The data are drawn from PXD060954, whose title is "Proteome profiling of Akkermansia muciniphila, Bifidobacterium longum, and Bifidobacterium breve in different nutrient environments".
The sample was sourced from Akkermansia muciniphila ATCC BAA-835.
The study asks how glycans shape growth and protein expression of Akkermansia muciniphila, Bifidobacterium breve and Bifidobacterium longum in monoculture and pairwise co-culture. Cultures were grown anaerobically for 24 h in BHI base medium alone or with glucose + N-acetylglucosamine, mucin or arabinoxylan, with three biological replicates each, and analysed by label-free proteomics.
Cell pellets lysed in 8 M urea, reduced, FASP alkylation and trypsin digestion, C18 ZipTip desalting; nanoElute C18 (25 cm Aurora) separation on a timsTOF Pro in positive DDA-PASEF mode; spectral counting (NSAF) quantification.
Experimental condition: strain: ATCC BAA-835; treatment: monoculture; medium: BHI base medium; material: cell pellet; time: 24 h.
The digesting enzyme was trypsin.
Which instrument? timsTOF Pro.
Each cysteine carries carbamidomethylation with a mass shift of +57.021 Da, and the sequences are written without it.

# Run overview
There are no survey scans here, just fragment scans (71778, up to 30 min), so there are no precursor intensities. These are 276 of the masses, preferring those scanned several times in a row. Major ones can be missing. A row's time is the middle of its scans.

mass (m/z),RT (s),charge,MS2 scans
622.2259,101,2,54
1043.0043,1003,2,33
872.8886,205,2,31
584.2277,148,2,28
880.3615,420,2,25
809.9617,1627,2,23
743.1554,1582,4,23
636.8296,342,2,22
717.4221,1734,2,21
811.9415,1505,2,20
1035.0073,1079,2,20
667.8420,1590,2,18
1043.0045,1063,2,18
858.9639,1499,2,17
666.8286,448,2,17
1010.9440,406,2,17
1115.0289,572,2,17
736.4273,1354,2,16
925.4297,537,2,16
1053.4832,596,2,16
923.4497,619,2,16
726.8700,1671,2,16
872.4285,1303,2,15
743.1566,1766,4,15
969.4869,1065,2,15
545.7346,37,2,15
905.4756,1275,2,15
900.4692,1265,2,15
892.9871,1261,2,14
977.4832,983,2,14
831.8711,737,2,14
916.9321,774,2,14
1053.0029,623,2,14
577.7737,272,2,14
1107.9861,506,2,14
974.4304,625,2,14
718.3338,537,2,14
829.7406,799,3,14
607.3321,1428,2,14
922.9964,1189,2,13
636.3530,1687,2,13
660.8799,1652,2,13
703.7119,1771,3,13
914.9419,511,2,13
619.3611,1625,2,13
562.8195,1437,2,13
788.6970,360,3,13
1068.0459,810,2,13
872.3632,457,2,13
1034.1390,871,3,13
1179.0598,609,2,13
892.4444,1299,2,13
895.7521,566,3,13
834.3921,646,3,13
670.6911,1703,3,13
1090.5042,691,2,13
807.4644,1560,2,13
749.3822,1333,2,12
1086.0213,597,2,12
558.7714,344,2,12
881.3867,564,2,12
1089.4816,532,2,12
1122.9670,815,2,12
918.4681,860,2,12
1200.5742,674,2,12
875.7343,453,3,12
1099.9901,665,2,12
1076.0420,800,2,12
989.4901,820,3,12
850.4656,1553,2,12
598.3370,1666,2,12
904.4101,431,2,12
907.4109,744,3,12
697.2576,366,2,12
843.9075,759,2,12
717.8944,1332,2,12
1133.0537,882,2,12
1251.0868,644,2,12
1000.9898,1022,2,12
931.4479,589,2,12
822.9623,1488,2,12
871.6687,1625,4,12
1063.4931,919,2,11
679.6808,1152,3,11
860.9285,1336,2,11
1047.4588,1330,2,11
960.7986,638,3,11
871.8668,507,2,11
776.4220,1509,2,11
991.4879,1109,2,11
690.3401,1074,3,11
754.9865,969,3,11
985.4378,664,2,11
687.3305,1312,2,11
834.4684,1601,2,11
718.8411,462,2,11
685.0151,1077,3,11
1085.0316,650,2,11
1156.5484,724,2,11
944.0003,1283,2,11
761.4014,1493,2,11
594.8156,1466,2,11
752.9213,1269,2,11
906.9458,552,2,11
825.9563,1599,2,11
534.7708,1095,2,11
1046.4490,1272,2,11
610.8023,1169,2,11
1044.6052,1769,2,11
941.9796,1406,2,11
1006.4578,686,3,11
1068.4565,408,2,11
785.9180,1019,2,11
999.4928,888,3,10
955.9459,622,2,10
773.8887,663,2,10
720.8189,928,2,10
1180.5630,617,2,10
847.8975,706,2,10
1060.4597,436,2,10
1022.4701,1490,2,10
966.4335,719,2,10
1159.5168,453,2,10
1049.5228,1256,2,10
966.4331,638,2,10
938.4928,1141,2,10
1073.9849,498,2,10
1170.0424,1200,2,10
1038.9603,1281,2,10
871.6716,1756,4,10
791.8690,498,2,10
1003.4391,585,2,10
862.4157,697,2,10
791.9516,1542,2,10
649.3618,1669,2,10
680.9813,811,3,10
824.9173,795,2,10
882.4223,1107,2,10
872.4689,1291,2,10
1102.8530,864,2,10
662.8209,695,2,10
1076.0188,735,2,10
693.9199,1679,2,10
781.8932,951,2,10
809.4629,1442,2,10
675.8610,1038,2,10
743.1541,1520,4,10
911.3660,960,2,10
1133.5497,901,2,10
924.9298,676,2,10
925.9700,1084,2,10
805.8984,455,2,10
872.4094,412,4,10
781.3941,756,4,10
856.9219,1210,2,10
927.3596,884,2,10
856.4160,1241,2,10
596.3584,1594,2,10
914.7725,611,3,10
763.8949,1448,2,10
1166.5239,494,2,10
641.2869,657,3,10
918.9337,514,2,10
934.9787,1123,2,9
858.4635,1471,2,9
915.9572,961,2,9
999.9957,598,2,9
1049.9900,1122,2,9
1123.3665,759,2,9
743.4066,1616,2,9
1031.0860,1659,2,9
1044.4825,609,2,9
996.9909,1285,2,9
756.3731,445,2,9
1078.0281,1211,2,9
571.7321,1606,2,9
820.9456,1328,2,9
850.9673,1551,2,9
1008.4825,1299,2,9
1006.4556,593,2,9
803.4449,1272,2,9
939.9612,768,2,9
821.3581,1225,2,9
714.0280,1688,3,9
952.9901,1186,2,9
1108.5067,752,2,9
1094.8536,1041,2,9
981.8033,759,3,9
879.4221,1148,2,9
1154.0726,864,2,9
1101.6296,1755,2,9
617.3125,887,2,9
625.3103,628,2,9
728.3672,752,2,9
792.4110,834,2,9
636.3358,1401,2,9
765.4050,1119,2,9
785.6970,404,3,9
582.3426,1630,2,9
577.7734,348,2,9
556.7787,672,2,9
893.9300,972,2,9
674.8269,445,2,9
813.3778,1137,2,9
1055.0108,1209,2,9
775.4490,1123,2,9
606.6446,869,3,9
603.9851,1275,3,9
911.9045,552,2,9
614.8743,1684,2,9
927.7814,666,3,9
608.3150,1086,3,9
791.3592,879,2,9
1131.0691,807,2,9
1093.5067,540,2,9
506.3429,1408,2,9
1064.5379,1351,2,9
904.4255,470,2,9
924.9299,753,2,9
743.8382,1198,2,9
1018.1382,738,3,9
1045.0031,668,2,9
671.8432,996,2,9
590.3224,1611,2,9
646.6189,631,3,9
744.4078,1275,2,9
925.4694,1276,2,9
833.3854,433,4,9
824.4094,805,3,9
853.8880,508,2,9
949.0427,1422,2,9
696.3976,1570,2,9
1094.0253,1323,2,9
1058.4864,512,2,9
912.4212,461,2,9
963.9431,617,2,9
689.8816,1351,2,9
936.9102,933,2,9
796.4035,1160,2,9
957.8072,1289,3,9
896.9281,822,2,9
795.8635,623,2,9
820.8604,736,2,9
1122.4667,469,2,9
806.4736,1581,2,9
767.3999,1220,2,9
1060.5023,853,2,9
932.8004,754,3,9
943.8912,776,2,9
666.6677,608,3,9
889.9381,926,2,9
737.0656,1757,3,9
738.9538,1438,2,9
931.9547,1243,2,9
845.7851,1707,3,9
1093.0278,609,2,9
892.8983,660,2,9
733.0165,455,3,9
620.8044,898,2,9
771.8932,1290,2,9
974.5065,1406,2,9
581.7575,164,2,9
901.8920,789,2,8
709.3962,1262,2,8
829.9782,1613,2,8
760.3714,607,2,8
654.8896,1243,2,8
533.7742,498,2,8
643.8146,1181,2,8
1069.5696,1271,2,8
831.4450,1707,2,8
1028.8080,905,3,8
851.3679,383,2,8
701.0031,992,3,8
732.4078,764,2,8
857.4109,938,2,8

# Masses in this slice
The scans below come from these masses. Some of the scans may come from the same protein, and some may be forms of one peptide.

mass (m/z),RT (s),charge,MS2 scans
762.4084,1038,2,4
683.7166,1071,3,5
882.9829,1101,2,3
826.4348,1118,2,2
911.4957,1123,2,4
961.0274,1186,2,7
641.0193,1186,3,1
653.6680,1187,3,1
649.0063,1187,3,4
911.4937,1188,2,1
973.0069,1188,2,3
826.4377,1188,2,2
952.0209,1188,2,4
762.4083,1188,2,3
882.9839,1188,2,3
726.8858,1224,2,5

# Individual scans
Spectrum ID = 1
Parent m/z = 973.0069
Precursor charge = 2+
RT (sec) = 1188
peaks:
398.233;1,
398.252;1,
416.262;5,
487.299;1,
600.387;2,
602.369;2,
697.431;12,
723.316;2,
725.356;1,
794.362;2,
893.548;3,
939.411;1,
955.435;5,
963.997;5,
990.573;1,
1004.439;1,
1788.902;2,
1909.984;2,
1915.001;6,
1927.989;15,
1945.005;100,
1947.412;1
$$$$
Fragment ions:
b4 398.23
y3 416.26
y4 487.30
y5 600.39
y6 697.43
b7 723.32
b8 794.36
y8 893.55
p-H2O++ 964.00
y9-NH3 990.57
y17 1788.90
p 1945.01
Ranked matches:
  VGIQVSDASGNPVPLAQLR with an aluminium ion in place of three protons (+23.958 Da) (unlocalised) 90%
From: Outer membrane autotransporter barrel domain protein (Amuc_0687, B2UPY9)

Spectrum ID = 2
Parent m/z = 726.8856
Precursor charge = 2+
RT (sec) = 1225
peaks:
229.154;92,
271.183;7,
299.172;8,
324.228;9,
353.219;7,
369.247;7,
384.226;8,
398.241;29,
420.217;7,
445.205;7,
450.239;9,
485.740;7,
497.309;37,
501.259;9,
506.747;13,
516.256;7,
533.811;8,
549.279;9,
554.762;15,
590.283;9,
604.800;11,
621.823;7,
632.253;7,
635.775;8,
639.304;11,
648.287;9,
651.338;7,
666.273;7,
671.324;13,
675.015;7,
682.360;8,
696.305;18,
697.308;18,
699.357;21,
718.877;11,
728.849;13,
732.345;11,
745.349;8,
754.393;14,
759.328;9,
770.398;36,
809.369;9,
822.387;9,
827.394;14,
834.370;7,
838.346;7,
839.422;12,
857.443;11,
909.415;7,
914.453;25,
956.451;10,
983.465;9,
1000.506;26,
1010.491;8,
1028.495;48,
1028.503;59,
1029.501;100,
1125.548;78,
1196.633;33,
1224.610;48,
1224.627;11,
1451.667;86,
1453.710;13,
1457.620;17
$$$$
Fragment ions:
y2 229.15
int. GIQ 299.17
b4 398.24
b5 497.31
b7 699.36
b8 770.40
b9-H2O 839.42
b9 857.44
b10 914.45
y10 956.45
a11 1000.51
b11-H2O 1010.49
b11 1028.50
b12 1125.55
b13 1224.63
Ranked matches:
  VGIQVSDASGNPVPL 99%
From: Outer membrane autotransporter barrel domain protein (Amuc_0687, B2UPY9)

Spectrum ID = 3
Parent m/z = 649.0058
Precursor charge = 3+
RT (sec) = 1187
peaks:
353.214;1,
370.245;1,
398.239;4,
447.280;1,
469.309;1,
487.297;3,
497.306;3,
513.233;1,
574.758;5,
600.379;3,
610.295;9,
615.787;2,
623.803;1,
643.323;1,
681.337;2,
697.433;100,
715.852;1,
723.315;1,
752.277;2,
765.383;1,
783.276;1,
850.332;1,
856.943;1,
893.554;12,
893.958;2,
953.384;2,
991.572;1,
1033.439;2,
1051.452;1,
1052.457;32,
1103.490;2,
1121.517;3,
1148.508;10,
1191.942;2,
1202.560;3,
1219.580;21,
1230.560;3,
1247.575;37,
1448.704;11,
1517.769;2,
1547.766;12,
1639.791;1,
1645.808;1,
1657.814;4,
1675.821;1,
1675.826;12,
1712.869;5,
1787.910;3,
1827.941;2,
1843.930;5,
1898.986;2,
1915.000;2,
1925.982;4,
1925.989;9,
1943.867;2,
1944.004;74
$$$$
Same neutral mass as scan 1, at another charge and at about the same time. Shared peaks include scan 1's b4, b7, y4, y5, y6 and y8.
Fragment ions:
a4 370.25
b4 398.24
y8++ 447.28
a5 469.31
y4 487.30
b5 497.31
y5 600.38
p-NH3+++ 643.32
y13++ 681.34
y6 697.43
y14-H2O++ 715.85
b7 723.32
y15-H2O++ 765.38
y8 893.55
b11 1052.46
b13-H2O 1230.56
y14 1448.70
y15 1547.77
b17-H2O 1639.79
b17 1657.81
y16 1675.83
y18-H2O 1827.94
Ranked matches:
  VGIQVSDASGNPVPLAQLR + an aluminium ion in place of three protons (+23.958 Da) (site open) 90%
From: Outer membrane autotransporter barrel domain protein (Amuc_0687, B2UPY9)

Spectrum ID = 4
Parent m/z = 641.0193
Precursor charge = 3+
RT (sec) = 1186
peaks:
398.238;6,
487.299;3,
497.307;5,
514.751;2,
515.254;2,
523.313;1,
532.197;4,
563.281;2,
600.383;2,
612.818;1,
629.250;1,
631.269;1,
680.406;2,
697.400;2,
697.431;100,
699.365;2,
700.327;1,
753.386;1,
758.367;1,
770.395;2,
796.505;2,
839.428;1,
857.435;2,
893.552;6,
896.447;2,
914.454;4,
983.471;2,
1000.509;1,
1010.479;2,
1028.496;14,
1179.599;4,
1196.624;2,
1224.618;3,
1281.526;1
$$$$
Compared with scan 3, the neutral mass is about 23.96 Da lighter. Shared peaks include scan 3's b4, b5, y4, y5, y6 and y8. Moved by the same mass: that scan's b7 to 699.37, b11 to 1028.50.
Fragment ions:
b4 398.24
y4 487.30
b5 497.31
y5 600.38
y6-NH3 680.41
y6 697.43
b7 699.37
b8 770.40
y7 796.51
b9-H2O 839.43
b9 857.44
y8 893.55
b10-H2O 896.45
b10 914.45
a11 1000.51
b11-H2O 1010.48
b11 1028.50
a13 1196.62
b13 1224.62
Ranked matches:
  VGIQVSDASGNPVPLAQLR 99%
From: Outer membrane autotransporter barrel domain protein (Amuc_0687, B2UPY9)

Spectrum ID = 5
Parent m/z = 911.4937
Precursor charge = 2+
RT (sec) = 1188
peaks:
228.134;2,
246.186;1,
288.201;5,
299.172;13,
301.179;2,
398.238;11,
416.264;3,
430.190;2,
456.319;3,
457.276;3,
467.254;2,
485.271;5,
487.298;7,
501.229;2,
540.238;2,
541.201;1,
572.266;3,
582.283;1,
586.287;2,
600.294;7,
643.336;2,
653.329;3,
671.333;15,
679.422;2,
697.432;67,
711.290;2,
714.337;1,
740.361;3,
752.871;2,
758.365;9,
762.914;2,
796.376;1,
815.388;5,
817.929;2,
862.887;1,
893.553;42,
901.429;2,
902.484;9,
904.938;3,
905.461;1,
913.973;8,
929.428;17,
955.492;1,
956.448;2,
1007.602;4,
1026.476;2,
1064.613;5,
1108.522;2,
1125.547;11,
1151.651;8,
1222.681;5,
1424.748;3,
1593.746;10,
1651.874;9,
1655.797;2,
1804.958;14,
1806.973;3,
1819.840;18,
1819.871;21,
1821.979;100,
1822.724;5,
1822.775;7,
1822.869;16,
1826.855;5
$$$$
Compared with scan 4, the neutral mass is about 99.06 Da lighter. Recurring here: scan 4's y4, y6 and y8. Shifted by that mass: scan 4's b4 to 299.17 (b3 here), b5 to 398.24 (b4 here), b7 to 600.29 (b6 here), b8 to 671.33 (b7 here), b9 to 758.37 (b8 here).
Fragment ions:
int. QV 228.13
y2 288.20
b3 299.17
b4 398.24
y3 416.26
int. QVSD 430.19
a5 457.28
b5-H2O 467.25
b5 485.27
y4 487.30
b6-H2O 582.28
b6 600.29
a7 643.34
b7-H2O 653.33
b7 671.33
y6 697.43
b8-H2O 740.36
b8 758.37
b9 815.39
y16-NH3++ 817.93
y8 893.55
a10 901.43
p-H2O++ 902.48
b10 929.43
y9 1007.60
b11 1026.48
y10 1064.61
b12-NH3 1108.52
b12 1125.55
y11 1151.65
y12 1222.68
y14 1424.75
y16 1651.87
p 1821.98
Ranked matches:
  GIQVSDASGNPVPLAQLR 99%
From: Outer membrane autotransporter barrel domain protein (Amuc_0687, B2UPY9)

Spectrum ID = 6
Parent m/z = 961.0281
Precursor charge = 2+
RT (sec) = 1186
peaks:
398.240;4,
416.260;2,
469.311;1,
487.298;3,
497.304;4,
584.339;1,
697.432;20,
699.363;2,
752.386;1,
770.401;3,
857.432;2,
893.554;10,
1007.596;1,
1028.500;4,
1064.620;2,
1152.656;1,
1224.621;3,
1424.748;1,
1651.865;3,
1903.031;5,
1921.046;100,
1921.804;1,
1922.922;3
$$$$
The same neutral mass as scan 4, at another charge and at about the same time. The peaks in common include scan 4's b7, b8, b9, b11, b13, y4, y6 and y8.
Fragment ions:
b4 398.24
y3 416.26
a5 469.31
y4 487.30
b5 497.30
b6 584.34
y6 697.43
b7 699.36
b8-H2O 752.39
b8 770.40
b9 857.43
y8 893.55
y9 1007.60
b11 1028.50
y10 1064.62
b13 1224.62
y14 1424.75
y16 1651.87
p 1921.05
Ranked matches:
  VGIQVSDASGNPVPLAQLR 99%
From: Outer membrane autotransporter barrel domain protein (Amuc_0687, B2UPY9)

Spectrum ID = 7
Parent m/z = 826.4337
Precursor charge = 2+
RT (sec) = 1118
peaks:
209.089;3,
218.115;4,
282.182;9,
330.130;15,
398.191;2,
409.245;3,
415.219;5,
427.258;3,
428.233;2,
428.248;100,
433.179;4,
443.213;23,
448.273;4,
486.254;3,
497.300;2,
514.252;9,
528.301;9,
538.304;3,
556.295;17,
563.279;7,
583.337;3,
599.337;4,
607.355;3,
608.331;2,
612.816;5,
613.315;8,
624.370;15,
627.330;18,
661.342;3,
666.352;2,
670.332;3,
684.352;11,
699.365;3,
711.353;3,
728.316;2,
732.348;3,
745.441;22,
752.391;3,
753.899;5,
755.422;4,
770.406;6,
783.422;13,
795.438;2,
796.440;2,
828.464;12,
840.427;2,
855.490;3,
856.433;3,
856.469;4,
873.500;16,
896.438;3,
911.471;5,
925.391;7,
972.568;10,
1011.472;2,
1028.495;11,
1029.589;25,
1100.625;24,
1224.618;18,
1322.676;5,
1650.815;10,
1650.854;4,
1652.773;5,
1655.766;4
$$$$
Against scan 2, this peptide measures about 199.10 Da heavier. The peaks in common include that scan's b5, b7, b8, b11 and b13. Moved by the same mass: that scan's y2 to 428.25 (y4 here).
Fragment ions:
y2 218.12
int. PLA 282.18
y4 428.25
b5 497.30
y6-NH3 607.36
y6 624.37
b7 699.37
b8-H2O 752.39
b8 770.41
y8 795.44
b10-H2O 896.44
b11-NH3 1011.47
b11 1028.50
b13 1224.62
Ranked matches:
  VGIQVSDASGNPVPLAQ 90%
From: Outer membrane autotransporter barrel domain protein (Amuc_0687, B2UPY9)

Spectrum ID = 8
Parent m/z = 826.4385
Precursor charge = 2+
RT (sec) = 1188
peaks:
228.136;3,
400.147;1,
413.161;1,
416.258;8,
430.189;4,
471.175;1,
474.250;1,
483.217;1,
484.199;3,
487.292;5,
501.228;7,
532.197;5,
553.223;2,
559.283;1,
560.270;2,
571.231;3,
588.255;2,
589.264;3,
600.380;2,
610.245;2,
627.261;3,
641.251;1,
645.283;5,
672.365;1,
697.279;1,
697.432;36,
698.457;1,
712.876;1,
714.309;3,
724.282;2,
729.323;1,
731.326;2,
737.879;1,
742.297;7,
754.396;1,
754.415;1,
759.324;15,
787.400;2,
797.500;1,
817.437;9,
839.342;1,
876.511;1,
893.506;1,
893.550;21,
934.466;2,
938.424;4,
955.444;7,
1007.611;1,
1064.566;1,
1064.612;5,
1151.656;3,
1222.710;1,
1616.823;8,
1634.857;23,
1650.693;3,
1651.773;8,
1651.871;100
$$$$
Compared with scan 5, the neutral mass is about 170.11 Da lighter. Recurring here: that scan's y3, y4, y6, y8, y9, y10 and y11. Shifted by that mass: scan 5's b6 to 430.19 (b4 here), b7 to 501.23 (b5 here), b8 to 588.26 (b6 here), b9 to 645.28 (b7 here), b10 to 759.32 (b8 here).
Fragment ions:
b2 228.14
b4-NH3 413.16
y3 416.26
b4 430.19
b5-H2O 483.22
b5-NH3 484.20
y4 487.29
b5 501.23
b6-NH3 571.23
b6 588.26
y5 600.38
b7-H2O 627.26
b7 645.28
y6 697.43
y14++ 712.88
a8 731.33
b8-NH3 742.30
b8 759.32
p-H2O++ 817.44
b9-NH3 839.34
y8-NH3 876.51
y8 893.55
b10-NH3 938.42
b10 955.44
y9 1007.61
y10 1064.61
y11 1151.66
y12 1222.71
p 1651.87
Ranked matches:
  QVSDASGNPVPLAQLR 99%
From: Outer membrane autotransporter barrel domain protein (Amuc_0687, B2UPY9)

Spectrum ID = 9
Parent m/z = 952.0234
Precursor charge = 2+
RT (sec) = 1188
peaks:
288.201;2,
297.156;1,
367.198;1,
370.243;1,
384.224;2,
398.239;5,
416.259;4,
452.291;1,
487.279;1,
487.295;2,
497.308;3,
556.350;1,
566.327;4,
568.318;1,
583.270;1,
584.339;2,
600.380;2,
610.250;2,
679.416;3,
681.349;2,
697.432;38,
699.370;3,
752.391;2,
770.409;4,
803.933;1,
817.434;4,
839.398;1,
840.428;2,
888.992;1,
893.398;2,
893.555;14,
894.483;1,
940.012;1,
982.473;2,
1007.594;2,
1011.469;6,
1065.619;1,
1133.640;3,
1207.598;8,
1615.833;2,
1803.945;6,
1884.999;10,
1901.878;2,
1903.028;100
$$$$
Relative to scan 4, this peptide measures about 18.00 Da lighter. The peaks in common include scan 4's b4, b5, b7, b8, y4, y5, y6 and y8.
Fragment ions:
y2 288.20
a4 370.24
b4 398.24
y3 416.26
y4 487.30
b5 497.31
b6-H2O 566.33
b6 584.34
y5 600.38
b7-H2O 681.35
y6 697.43
b7 699.37
b8-H2O 752.39
b8 770.41
y16++ 817.43
y8 893.56
y9 1007.59
y11 1133.64
b17 1615.83
y18 1803.95
p 1903.03
Ranked matches:
  VGIQVSDAS(-h2o)GNPVPLAQLR 85%
From: Outer membrane autotransporter barrel domain protein (Amuc_0687, B2UPY9)

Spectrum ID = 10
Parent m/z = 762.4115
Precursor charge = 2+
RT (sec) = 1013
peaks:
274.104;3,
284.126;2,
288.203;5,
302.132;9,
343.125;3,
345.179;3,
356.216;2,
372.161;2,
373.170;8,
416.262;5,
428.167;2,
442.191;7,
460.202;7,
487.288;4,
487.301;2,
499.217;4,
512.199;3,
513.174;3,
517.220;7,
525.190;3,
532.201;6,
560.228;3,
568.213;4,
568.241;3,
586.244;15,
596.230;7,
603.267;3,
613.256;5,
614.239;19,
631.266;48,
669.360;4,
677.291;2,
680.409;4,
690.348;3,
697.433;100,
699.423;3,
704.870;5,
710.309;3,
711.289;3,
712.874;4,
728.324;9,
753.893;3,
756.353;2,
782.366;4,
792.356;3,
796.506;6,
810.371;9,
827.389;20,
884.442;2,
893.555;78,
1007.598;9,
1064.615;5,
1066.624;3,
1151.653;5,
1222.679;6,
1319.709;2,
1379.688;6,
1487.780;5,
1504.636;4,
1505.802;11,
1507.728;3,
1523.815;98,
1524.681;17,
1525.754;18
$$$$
Against scan 8, this peptide measures about 128.05 Da lighter. Shared peaks include scan 8's y3, y4, y6, y8, y9, y10, y11 and y14++. Moved by the same mass: that scan's b4 to 302.13 (b3 here), b5 to 373.17 (b4 here), b6 to 460.20 (b5 here), b7 to 517.22 (b6 here), b8 to 631.27 (b7 here).
Fragment ions:
int. SDA 274.10
b3-H2O 284.13
y2 288.20
b3 302.13
b4 373.17
y3 416.26
b5-H2O 442.19
b5 460.20
y4 487.30
b6-H2O 499.22
b6 517.22
b7-H2O 613.26
b7-NH3 614.24
b7 631.27
y13++ 669.36
y6-NH3 680.41
y6 697.43
b8-H2O 710.31
b8-NH3 711.29
y14++ 712.87
b8 728.32
p-NH3++ 753.89
y7 796.51
b9-NH3 810.37
b9 827.39
y8 893.56
y9 1007.60
y10 1064.62
y11 1151.65
y12 1222.68
y13-H2O 1319.71
p 1523.82
Ranked matches:
  VSDASGNPVPLAQLR 99%
From: Outer membrane autotransporter barrel domain protein (Amuc_0687, B2UPY9)

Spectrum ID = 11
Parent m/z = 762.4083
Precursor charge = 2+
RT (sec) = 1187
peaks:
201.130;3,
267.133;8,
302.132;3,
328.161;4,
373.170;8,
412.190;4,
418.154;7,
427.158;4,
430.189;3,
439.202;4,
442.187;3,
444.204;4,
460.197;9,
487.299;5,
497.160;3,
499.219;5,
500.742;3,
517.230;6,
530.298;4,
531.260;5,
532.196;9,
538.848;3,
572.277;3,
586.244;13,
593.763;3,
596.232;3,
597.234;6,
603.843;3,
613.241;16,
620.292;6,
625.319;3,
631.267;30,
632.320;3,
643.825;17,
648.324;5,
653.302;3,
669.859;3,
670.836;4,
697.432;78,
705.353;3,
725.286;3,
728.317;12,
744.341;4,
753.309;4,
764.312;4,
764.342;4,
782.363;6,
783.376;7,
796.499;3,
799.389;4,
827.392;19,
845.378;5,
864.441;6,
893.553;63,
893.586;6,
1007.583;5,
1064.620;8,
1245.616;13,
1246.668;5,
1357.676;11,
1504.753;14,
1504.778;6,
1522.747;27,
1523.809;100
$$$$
The same precursor as scan 10, but 3 min later. Shared peaks include scan 10's b8, b9, y4, y6, y7, y8, y9 and y10.
Fragment ions:
b3 302.13
b4 373.17
b5-H2O 442.19
b5 460.20
y4 487.30
b6-H2O 499.22
b6 517.23
b7 631.27
y6 697.43
b8 728.32
y7 796.50
a9 799.39
b9 827.39
y8 893.55
y9 1007.58
y10 1064.62
p 1523.81
Ranked matches:
  VSDASGNPVPLAQLR 99%
From: Outer membrane autotransporter barrel domain protein (Amuc_0687, B2UPY9)

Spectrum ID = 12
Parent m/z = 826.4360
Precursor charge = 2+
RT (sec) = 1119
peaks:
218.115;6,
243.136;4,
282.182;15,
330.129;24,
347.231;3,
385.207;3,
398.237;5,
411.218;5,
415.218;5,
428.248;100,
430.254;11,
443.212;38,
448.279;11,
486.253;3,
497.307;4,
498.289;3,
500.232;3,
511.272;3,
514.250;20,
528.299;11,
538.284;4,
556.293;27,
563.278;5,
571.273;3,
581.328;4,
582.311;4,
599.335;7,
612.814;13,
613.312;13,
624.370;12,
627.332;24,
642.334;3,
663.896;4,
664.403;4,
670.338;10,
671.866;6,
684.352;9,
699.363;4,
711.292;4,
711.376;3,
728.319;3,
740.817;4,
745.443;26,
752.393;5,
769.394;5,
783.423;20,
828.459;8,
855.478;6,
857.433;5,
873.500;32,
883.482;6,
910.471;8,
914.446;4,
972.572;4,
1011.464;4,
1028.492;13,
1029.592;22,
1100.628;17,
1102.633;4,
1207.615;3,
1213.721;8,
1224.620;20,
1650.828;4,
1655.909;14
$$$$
Same precursor as scan 7 and at about the same time. Shared peaks include that scan's b5, b7, b11, b13, y2, y4 and y6.
Fragment ions:
y2 218.12
int. PLA 282.18
b4 398.24
y4-NH3 411.22
y4 428.25
b5 497.31
y6 624.37
b7 699.36
b8-H2O 752.39
b9 857.43
b10 914.45
b11-NH3 1011.46
b11 1028.49
b13 1224.62
Ranked matches:
  VGIQVSDASGNPVPLAQ 99%
From: Outer membrane autotransporter barrel domain protein (Amuc_0687, B2UPY9)

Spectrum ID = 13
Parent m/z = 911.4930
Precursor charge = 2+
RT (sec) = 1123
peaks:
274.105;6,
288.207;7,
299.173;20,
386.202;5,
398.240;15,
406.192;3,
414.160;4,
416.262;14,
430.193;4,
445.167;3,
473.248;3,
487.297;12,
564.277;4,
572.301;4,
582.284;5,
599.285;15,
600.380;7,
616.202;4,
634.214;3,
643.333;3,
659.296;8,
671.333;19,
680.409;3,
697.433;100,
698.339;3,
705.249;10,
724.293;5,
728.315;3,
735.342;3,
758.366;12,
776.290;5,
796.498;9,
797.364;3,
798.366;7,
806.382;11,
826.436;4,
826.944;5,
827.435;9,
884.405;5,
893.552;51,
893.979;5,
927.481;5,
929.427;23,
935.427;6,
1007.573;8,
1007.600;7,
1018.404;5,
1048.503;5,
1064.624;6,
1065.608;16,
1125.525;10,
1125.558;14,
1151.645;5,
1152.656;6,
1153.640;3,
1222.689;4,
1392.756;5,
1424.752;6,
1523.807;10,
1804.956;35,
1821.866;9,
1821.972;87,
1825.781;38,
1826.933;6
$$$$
The same precursor as scan 5. Shared peaks include that scan's y4, y6, y8, y9, y10, y11, y12 and y14.
Fragment ions:
int. SDA 274.11
y2 288.21
b3 299.17
b4 398.24
y3 416.26
int. QVSD 430.19
y4 487.30
b6-H2O 582.28
y5 600.38
b7 671.33
y6-NH3 680.41
y6 697.43
b8 758.37
y7 796.50
b9-H2O 797.36
b9-NH3 798.37
y16++ 826.44
y16++ iso1 826.94
y8 893.55
b10 929.43
y9 1007.60
y10 1064.62
b12 1125.56
y11 1151.65
y11 iso1 1152.66
y12 1222.69
y14 1424.75
y15 1523.81
p 1821.97
Ranked matches:
  GIQVSDASGNPVPLAQLR 99%
From: Outer membrane autotransporter barrel domain protein (Amuc_0687, B2UPY9)

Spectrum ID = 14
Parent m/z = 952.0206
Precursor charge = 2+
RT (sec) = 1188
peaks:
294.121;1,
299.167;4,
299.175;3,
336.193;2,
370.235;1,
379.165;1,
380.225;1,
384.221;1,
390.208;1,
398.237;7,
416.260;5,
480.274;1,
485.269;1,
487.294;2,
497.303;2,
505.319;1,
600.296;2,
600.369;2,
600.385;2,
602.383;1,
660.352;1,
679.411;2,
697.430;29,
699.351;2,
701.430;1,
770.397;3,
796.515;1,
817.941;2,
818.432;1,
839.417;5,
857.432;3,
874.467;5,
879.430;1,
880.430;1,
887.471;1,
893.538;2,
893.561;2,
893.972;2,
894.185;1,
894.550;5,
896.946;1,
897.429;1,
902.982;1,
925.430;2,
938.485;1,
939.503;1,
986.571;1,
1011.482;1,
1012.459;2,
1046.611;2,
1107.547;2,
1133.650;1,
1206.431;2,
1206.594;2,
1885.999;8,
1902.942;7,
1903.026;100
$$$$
The same neutral mass and time as scan 9, whose b5, b8, y3, y4, y5, y6, y8 and y11 recur. So this is probably the same peptide, although on its own this scan gives no match.
Fragment ions: no ion series assigned
Ranked matches: unassigned

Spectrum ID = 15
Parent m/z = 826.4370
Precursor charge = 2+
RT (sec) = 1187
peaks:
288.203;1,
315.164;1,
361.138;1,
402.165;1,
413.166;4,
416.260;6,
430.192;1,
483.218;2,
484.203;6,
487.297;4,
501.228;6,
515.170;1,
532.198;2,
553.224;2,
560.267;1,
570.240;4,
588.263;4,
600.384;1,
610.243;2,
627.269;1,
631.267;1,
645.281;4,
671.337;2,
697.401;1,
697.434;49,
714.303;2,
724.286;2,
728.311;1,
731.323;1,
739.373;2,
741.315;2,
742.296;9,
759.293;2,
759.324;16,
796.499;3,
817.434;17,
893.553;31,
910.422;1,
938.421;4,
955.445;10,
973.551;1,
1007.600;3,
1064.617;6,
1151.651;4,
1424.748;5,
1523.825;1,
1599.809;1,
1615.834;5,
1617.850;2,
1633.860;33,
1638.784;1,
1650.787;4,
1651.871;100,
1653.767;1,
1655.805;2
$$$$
The same precursor as scan 8 and at about the same time. Shared peaks include that scan's y3, y4, y5, y6, y8, y9, y10 and y11.
Fragment ions:
y2 288.20
b3 315.16
b4-NH3 413.17
y3 416.26
b4 430.19
b5-H2O 483.22
b5-NH3 484.20
y4 487.30
b5 501.23
a6 560.27
b6 588.26
y5 600.38
b7-H2O 627.27
b7 645.28
y6 697.43
b8-H2O 741.32
b8-NH3 742.30
b8 759.32
y7 796.50
p-H2O++ 817.43
y8 893.55
b10-NH3 938.42
b10 955.45
y9 1007.60
y10 1064.62
y11 1151.65
y14 1424.75
y15 1523.83
p 1651.87
Ranked matches:
  QVSDASGNPVPLAQLR 99%
From: Outer membrane autotransporter barrel domain protein (Amuc_0687, B2UPY9)

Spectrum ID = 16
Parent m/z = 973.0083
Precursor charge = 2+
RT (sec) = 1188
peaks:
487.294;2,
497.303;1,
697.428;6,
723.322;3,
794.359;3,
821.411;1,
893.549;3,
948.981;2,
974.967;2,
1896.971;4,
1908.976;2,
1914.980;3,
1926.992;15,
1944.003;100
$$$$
Fragment ions:
y4 487.29
b5 497.30
y6 697.43
b7 723.32
b8 794.36
y8 893.55
Ranked matches:
  VGIQVSDASGNPVPLAQLR, carrying an aluminium ion in place of three protons (+23.958 Da) at an undetermined site 40%
From: Outer membrane autotransporter barrel domain protein (Amuc_0687, B2UPY9), if the peptide is right

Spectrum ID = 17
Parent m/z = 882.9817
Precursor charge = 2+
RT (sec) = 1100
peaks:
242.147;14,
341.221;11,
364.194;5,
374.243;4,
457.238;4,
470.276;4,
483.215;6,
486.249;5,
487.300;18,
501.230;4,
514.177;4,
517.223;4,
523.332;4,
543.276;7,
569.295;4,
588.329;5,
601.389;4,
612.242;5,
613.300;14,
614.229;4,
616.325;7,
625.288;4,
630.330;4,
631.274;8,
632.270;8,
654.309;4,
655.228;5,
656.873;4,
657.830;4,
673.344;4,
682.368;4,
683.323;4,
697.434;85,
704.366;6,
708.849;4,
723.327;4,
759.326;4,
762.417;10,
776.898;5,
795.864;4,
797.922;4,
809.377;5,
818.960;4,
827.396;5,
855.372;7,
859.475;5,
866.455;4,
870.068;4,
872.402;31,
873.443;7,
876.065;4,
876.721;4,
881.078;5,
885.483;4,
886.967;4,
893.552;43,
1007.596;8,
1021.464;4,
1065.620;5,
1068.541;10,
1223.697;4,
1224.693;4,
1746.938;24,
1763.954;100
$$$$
Compared with scan 13, this peptide measures about 57.02 Da lighter. The peaks in common include that scan's y4, y6, y8 and y9. Shifted by that mass: that scan's b3 to 242.15 (b2 here), b4 to 341.22 (b3 here), b10 to 872.40 (b9 here), b12 to 1068.54 (b11 here).
Fragment ions:
b2 242.15
b3 341.22
y4-NH3 470.28
y4 487.30
b5 543.28
b7-H2O 683.32
y6 697.43
y14-NH3++ 704.37
y15++ 762.42
b9-NH3 855.37
b9 872.40
y8 893.55
y9 1007.60
b11 1068.54
Ranked matches:
  IQVSDASGNPVPLAQLR 90%
From: Outer membrane autotransporter barrel domain protein (Amuc_0687, B2UPY9)

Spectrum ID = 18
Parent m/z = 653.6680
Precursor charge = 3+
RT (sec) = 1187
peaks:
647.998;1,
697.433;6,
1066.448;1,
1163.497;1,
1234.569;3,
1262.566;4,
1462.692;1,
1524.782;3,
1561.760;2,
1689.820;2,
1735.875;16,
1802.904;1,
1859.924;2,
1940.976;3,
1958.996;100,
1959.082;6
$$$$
Fragment ions:
p-NH3+++ 648.00
y6 697.43
b11 1066.45
b12 1163.50
a13 1234.57
b13 1262.57
y14 1462.69
y15 1561.76
y16 1689.82
y17 1802.90
y18 1859.92
p 1959.00
Ranked matches:
  VGIQVSDASGNPVPLAQLR with a calcium ion in place of two protons (+37.947 Da); the site is not settled 40%
From: Outer membrane autotransporter barrel domain protein (Amuc_0687, B2UPY9), if the peptide is right

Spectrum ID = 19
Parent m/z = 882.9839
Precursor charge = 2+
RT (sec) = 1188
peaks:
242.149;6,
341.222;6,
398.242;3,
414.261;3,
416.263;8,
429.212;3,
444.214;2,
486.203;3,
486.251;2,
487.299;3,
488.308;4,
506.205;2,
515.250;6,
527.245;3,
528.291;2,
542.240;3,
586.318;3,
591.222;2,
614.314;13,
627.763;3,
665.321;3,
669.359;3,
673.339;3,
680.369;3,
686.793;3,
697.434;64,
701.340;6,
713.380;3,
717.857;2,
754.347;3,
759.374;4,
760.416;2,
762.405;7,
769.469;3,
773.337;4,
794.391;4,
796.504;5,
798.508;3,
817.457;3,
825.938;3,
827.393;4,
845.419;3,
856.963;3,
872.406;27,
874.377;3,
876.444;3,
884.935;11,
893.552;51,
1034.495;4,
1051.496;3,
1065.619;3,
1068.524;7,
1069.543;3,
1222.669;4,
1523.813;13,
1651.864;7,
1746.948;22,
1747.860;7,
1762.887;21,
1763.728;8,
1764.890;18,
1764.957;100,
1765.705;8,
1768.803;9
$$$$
The same precursor as scan 17. Shared peaks include that scan's b2, b3, b9, b11, y4, y6, y8 and y15++.
Fragment ions:
b2 242.15
b3 341.22
y3 416.26
y4 487.30
a6 586.32
b6 614.31
y13++ 669.36
y6 697.43
b7 701.34
y15++ 762.41
y7 796.50
b9 872.41
y8 893.55
b11-NH3 1051.50
b11 1068.52
y12 1222.67
y15 1523.81
y16 1651.86
p 1764.96
Ranked matches:
  IQVSDASGNPVPLAQLR 99%
From: Outer membrane autotransporter barrel domain protein (Amuc_0687, B2UPY9)

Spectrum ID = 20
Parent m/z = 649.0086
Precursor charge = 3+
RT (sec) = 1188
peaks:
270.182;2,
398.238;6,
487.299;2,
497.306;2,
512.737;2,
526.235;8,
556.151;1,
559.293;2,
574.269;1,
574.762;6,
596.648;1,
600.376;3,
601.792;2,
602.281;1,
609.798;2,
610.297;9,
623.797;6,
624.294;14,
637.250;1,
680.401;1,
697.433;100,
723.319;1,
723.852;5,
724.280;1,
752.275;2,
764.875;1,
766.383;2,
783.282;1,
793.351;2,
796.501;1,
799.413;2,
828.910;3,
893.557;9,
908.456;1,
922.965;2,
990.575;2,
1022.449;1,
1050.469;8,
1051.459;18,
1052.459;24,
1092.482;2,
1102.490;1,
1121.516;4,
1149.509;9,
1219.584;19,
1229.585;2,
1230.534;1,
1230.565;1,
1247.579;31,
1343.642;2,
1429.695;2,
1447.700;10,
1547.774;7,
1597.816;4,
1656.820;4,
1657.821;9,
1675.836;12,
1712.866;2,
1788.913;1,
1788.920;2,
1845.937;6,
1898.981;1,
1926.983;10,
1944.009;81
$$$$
Same neutral mass as scan 1, at another charge and at about the same time. Shared peaks include scan 1's b4, b7, y4, y5, y6, y8 and y17.
Fragment ions:
b3 270.18
b4 398.24
y4 487.30
b5 497.31
y5 600.38
y6-NH3 680.40
y6 697.43
b7 723.32
y7 796.50
y8 893.56
y9-NH3 990.58
b11 1052.46
a12 1121.52
b12 1149.51
b13-H2O 1230.57
y15 1547.77
b17 1657.82
y16 1675.84
y17 1788.92
y18 1845.94
Ranked matches:
  VGIQVSDASGNPVPLAQLR with an aluminium ion in place of three protons (+23.958 Da); the site is not settled 90%
From: Outer membrane autotransporter barrel domain protein (Amuc_0687, B2UPY9)

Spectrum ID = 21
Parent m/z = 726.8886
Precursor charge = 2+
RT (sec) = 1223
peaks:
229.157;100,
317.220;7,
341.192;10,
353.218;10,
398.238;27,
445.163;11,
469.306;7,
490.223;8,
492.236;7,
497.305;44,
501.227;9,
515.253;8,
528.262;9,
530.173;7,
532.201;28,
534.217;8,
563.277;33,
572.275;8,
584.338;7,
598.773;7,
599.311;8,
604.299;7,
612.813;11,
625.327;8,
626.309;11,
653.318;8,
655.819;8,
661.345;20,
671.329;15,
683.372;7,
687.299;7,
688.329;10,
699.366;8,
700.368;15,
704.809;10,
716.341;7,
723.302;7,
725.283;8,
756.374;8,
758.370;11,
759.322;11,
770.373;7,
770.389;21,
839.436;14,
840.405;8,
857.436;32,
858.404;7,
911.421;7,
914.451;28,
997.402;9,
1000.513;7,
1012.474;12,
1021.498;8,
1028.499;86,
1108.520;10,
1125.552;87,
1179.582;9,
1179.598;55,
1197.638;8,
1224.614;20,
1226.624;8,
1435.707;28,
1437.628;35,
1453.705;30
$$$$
The same precursor as scan 2 and at about the same time. Recurring here: that scan's b7, b8, b9, b10, b11, b12, b13 and y2.
Fragment ions:
y2 229.16
b4 398.24
b5 497.31
b6 584.34
y7 683.37
b7 699.37
b8 770.39
b9-H2O 839.44
b9-NH3 840.41
b9 857.44
b10 914.45
b11 1028.50
b12-NH3 1108.52
b12 1125.55
b13 1224.61
Ranked matches:
  VGIQVSDASGNPVPL 99%
From: Outer membrane autotransporter barrel domain protein (Amuc_0687, B2UPY9)

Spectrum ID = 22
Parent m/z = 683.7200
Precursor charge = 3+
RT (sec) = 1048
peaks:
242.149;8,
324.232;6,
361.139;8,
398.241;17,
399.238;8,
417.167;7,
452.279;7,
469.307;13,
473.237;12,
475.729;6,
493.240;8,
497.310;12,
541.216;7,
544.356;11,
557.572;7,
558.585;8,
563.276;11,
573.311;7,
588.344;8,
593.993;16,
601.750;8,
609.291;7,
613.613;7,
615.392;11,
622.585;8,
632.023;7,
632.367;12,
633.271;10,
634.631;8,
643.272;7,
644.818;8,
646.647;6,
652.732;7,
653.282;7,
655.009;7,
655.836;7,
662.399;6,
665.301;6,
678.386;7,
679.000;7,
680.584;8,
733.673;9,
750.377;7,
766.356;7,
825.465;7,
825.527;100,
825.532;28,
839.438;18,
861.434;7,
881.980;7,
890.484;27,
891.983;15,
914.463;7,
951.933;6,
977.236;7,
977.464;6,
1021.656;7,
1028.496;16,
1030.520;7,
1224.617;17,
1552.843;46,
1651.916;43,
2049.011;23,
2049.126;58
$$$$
Relative to scan 6, this peptide measures about 128.10 Da heavier. Recurring here: scan 6's b4, b5, b11 and b13. Shifted by that mass: scan 6's y3 to 544.36 (y4 here), y4 to 615.39 (y5 here), y6 to 825.53 (y7 here), y8 to 1021.66 (y9 here), y14 to 1552.84 (y15 here).
Fragment ions:
int. SDAS 361.14
b4 398.24
b5 497.31
y4 544.36
y11-NH3++ 588.34
y17+++ 593.99
y5 615.39
y7 825.53
b9-H2O 839.44
y17-NH3++ 881.98
y17++ 890.48
b10 914.46
y9 1021.66
b11 1028.50
b13 1224.62
y15 1552.84
y16 1651.92
Ranked matches:
  VGIQVSDASGNPVPLAQLRK 90%
From: Outer membrane autotransporter barrel domain protein (Amuc_0687, B2UPY9)

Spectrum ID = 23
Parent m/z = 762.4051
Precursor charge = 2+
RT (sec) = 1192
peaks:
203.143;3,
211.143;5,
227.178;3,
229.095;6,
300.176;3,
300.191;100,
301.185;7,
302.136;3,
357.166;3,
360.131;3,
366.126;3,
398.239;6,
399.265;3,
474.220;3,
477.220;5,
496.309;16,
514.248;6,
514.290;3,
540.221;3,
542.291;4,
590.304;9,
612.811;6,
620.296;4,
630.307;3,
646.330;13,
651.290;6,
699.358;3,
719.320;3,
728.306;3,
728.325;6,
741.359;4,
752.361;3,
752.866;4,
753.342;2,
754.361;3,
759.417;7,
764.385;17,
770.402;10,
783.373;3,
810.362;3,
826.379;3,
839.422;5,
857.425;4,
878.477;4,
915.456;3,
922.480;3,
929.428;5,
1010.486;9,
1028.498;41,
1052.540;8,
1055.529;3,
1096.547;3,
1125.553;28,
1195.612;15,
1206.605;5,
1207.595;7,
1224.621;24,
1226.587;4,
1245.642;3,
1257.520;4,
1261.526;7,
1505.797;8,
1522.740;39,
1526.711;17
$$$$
Compared with scan 21, the neutral mass is about 71.03 Da heavier. Recurring here: scan 21's b4, b7, b8, b9, b11, b12 and b13. Moved by the same mass: that scan's y2 to 300.19 (y3 here).
Fragment ions:
int. PL 211.14
y3 300.19
int. VSD 302.14
b4 398.24
y4 399.27
y5 496.31
b7 699.36
b8 770.40
b9-H2O 839.42
b9 857.43
b11-H2O 1010.49
b11 1028.50
b12 1125.55
b13-H2O 1206.61
b13-NH3 1207.60
b13 1224.62
Ranked matches:
  VGIQVSDASGNPVPLA 99%
From: Outer membrane autotransporter barrel domain protein (Amuc_0687, B2UPY9)

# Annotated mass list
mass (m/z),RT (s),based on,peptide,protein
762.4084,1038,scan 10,VSDASGNPVPLAQLR,Outer membrane autotransporter barrel domain protein (B2UPY9)
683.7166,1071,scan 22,VGIQVSDASGNPVPLAQLRK,Outer membrane autotransporter barrel domain protein (B2UPY9)
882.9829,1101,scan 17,IQVSDASGNPVPLAQLR,Outer membrane autotransporter barrel domain protein (B2UPY9)
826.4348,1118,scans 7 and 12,VGIQVSDASGNPVPLAQ,Outer membrane autotransporter barrel domain protein (B2UPY9)
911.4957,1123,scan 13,GIQVSDASGNPVPLAQLR,Outer membrane autotransporter barrel domain protein (B2UPY9)
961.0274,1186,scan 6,VGIQVSDASGNPVPLAQLR,Outer membrane autotransporter barrel domain protein (B2UPY9)
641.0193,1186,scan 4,VGIQVSDASGNPVPLAQLR,Outer membrane autotransporter barrel domain protein (B2UPY9)
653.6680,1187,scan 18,VGIQVSDASGNPVPLAQLR with a calcium ion in place of two protons (+37.947 Da); the site is not settled (only a guess),"Outer membrane autotransporter barrel domain protein (B2UPY9), if the peptide is right"
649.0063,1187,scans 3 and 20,VGIQVSDASGNPVPLAQLR with an aluminium ion in place of three protons (+23.958 Da) (unlocalised),Outer membrane autotransporter barrel domain protein (B2UPY9)
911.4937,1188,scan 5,GIQVSDASGNPVPLAQLR,Outer membrane autotransporter barrel domain protein (B2UPY9)
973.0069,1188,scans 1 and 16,"VGIQVSDASGNPVPLAQLR and an aluminium ion in place of three protons (+23.958 Da), position not fixed by the fragments",Outer membrane autotransporter barrel domain protein (B2UPY9)
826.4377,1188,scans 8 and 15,QVSDASGNPVPLAQLR,Outer membrane autotransporter barrel domain protein (B2UPY9)
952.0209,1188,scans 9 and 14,VGIQVSDAS(-h2o)GNPVPLAQLR,Outer membrane autotransporter barrel domain protein (B2UPY9)
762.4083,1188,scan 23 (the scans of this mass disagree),VGIQVSDASGNPVPLA,Outer membrane autotransporter barrel domain protein (B2UPY9)
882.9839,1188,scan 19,IQVSDASGNPVPLAQLR,Outer membrane autotransporter barrel domain protein (B2UPY9)
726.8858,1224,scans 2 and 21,VGIQVSDASGNPVPL,Outer membrane autotransporter barrel domain protein (B2UPY9)

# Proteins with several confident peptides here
- Scans 1, 2, 3, 4, 5, 6, 7, 8, 9, 10, 11, 12, 13, 15, 17, 19, 20, 21, 22 and 23: 9 peptides of Outer membrane autotransporter barrel domain protein (Amuc_0687, B2UPY9). These scans cover residues 594-613 of its 1044 residues. Scans 16 and 18 may belong here too.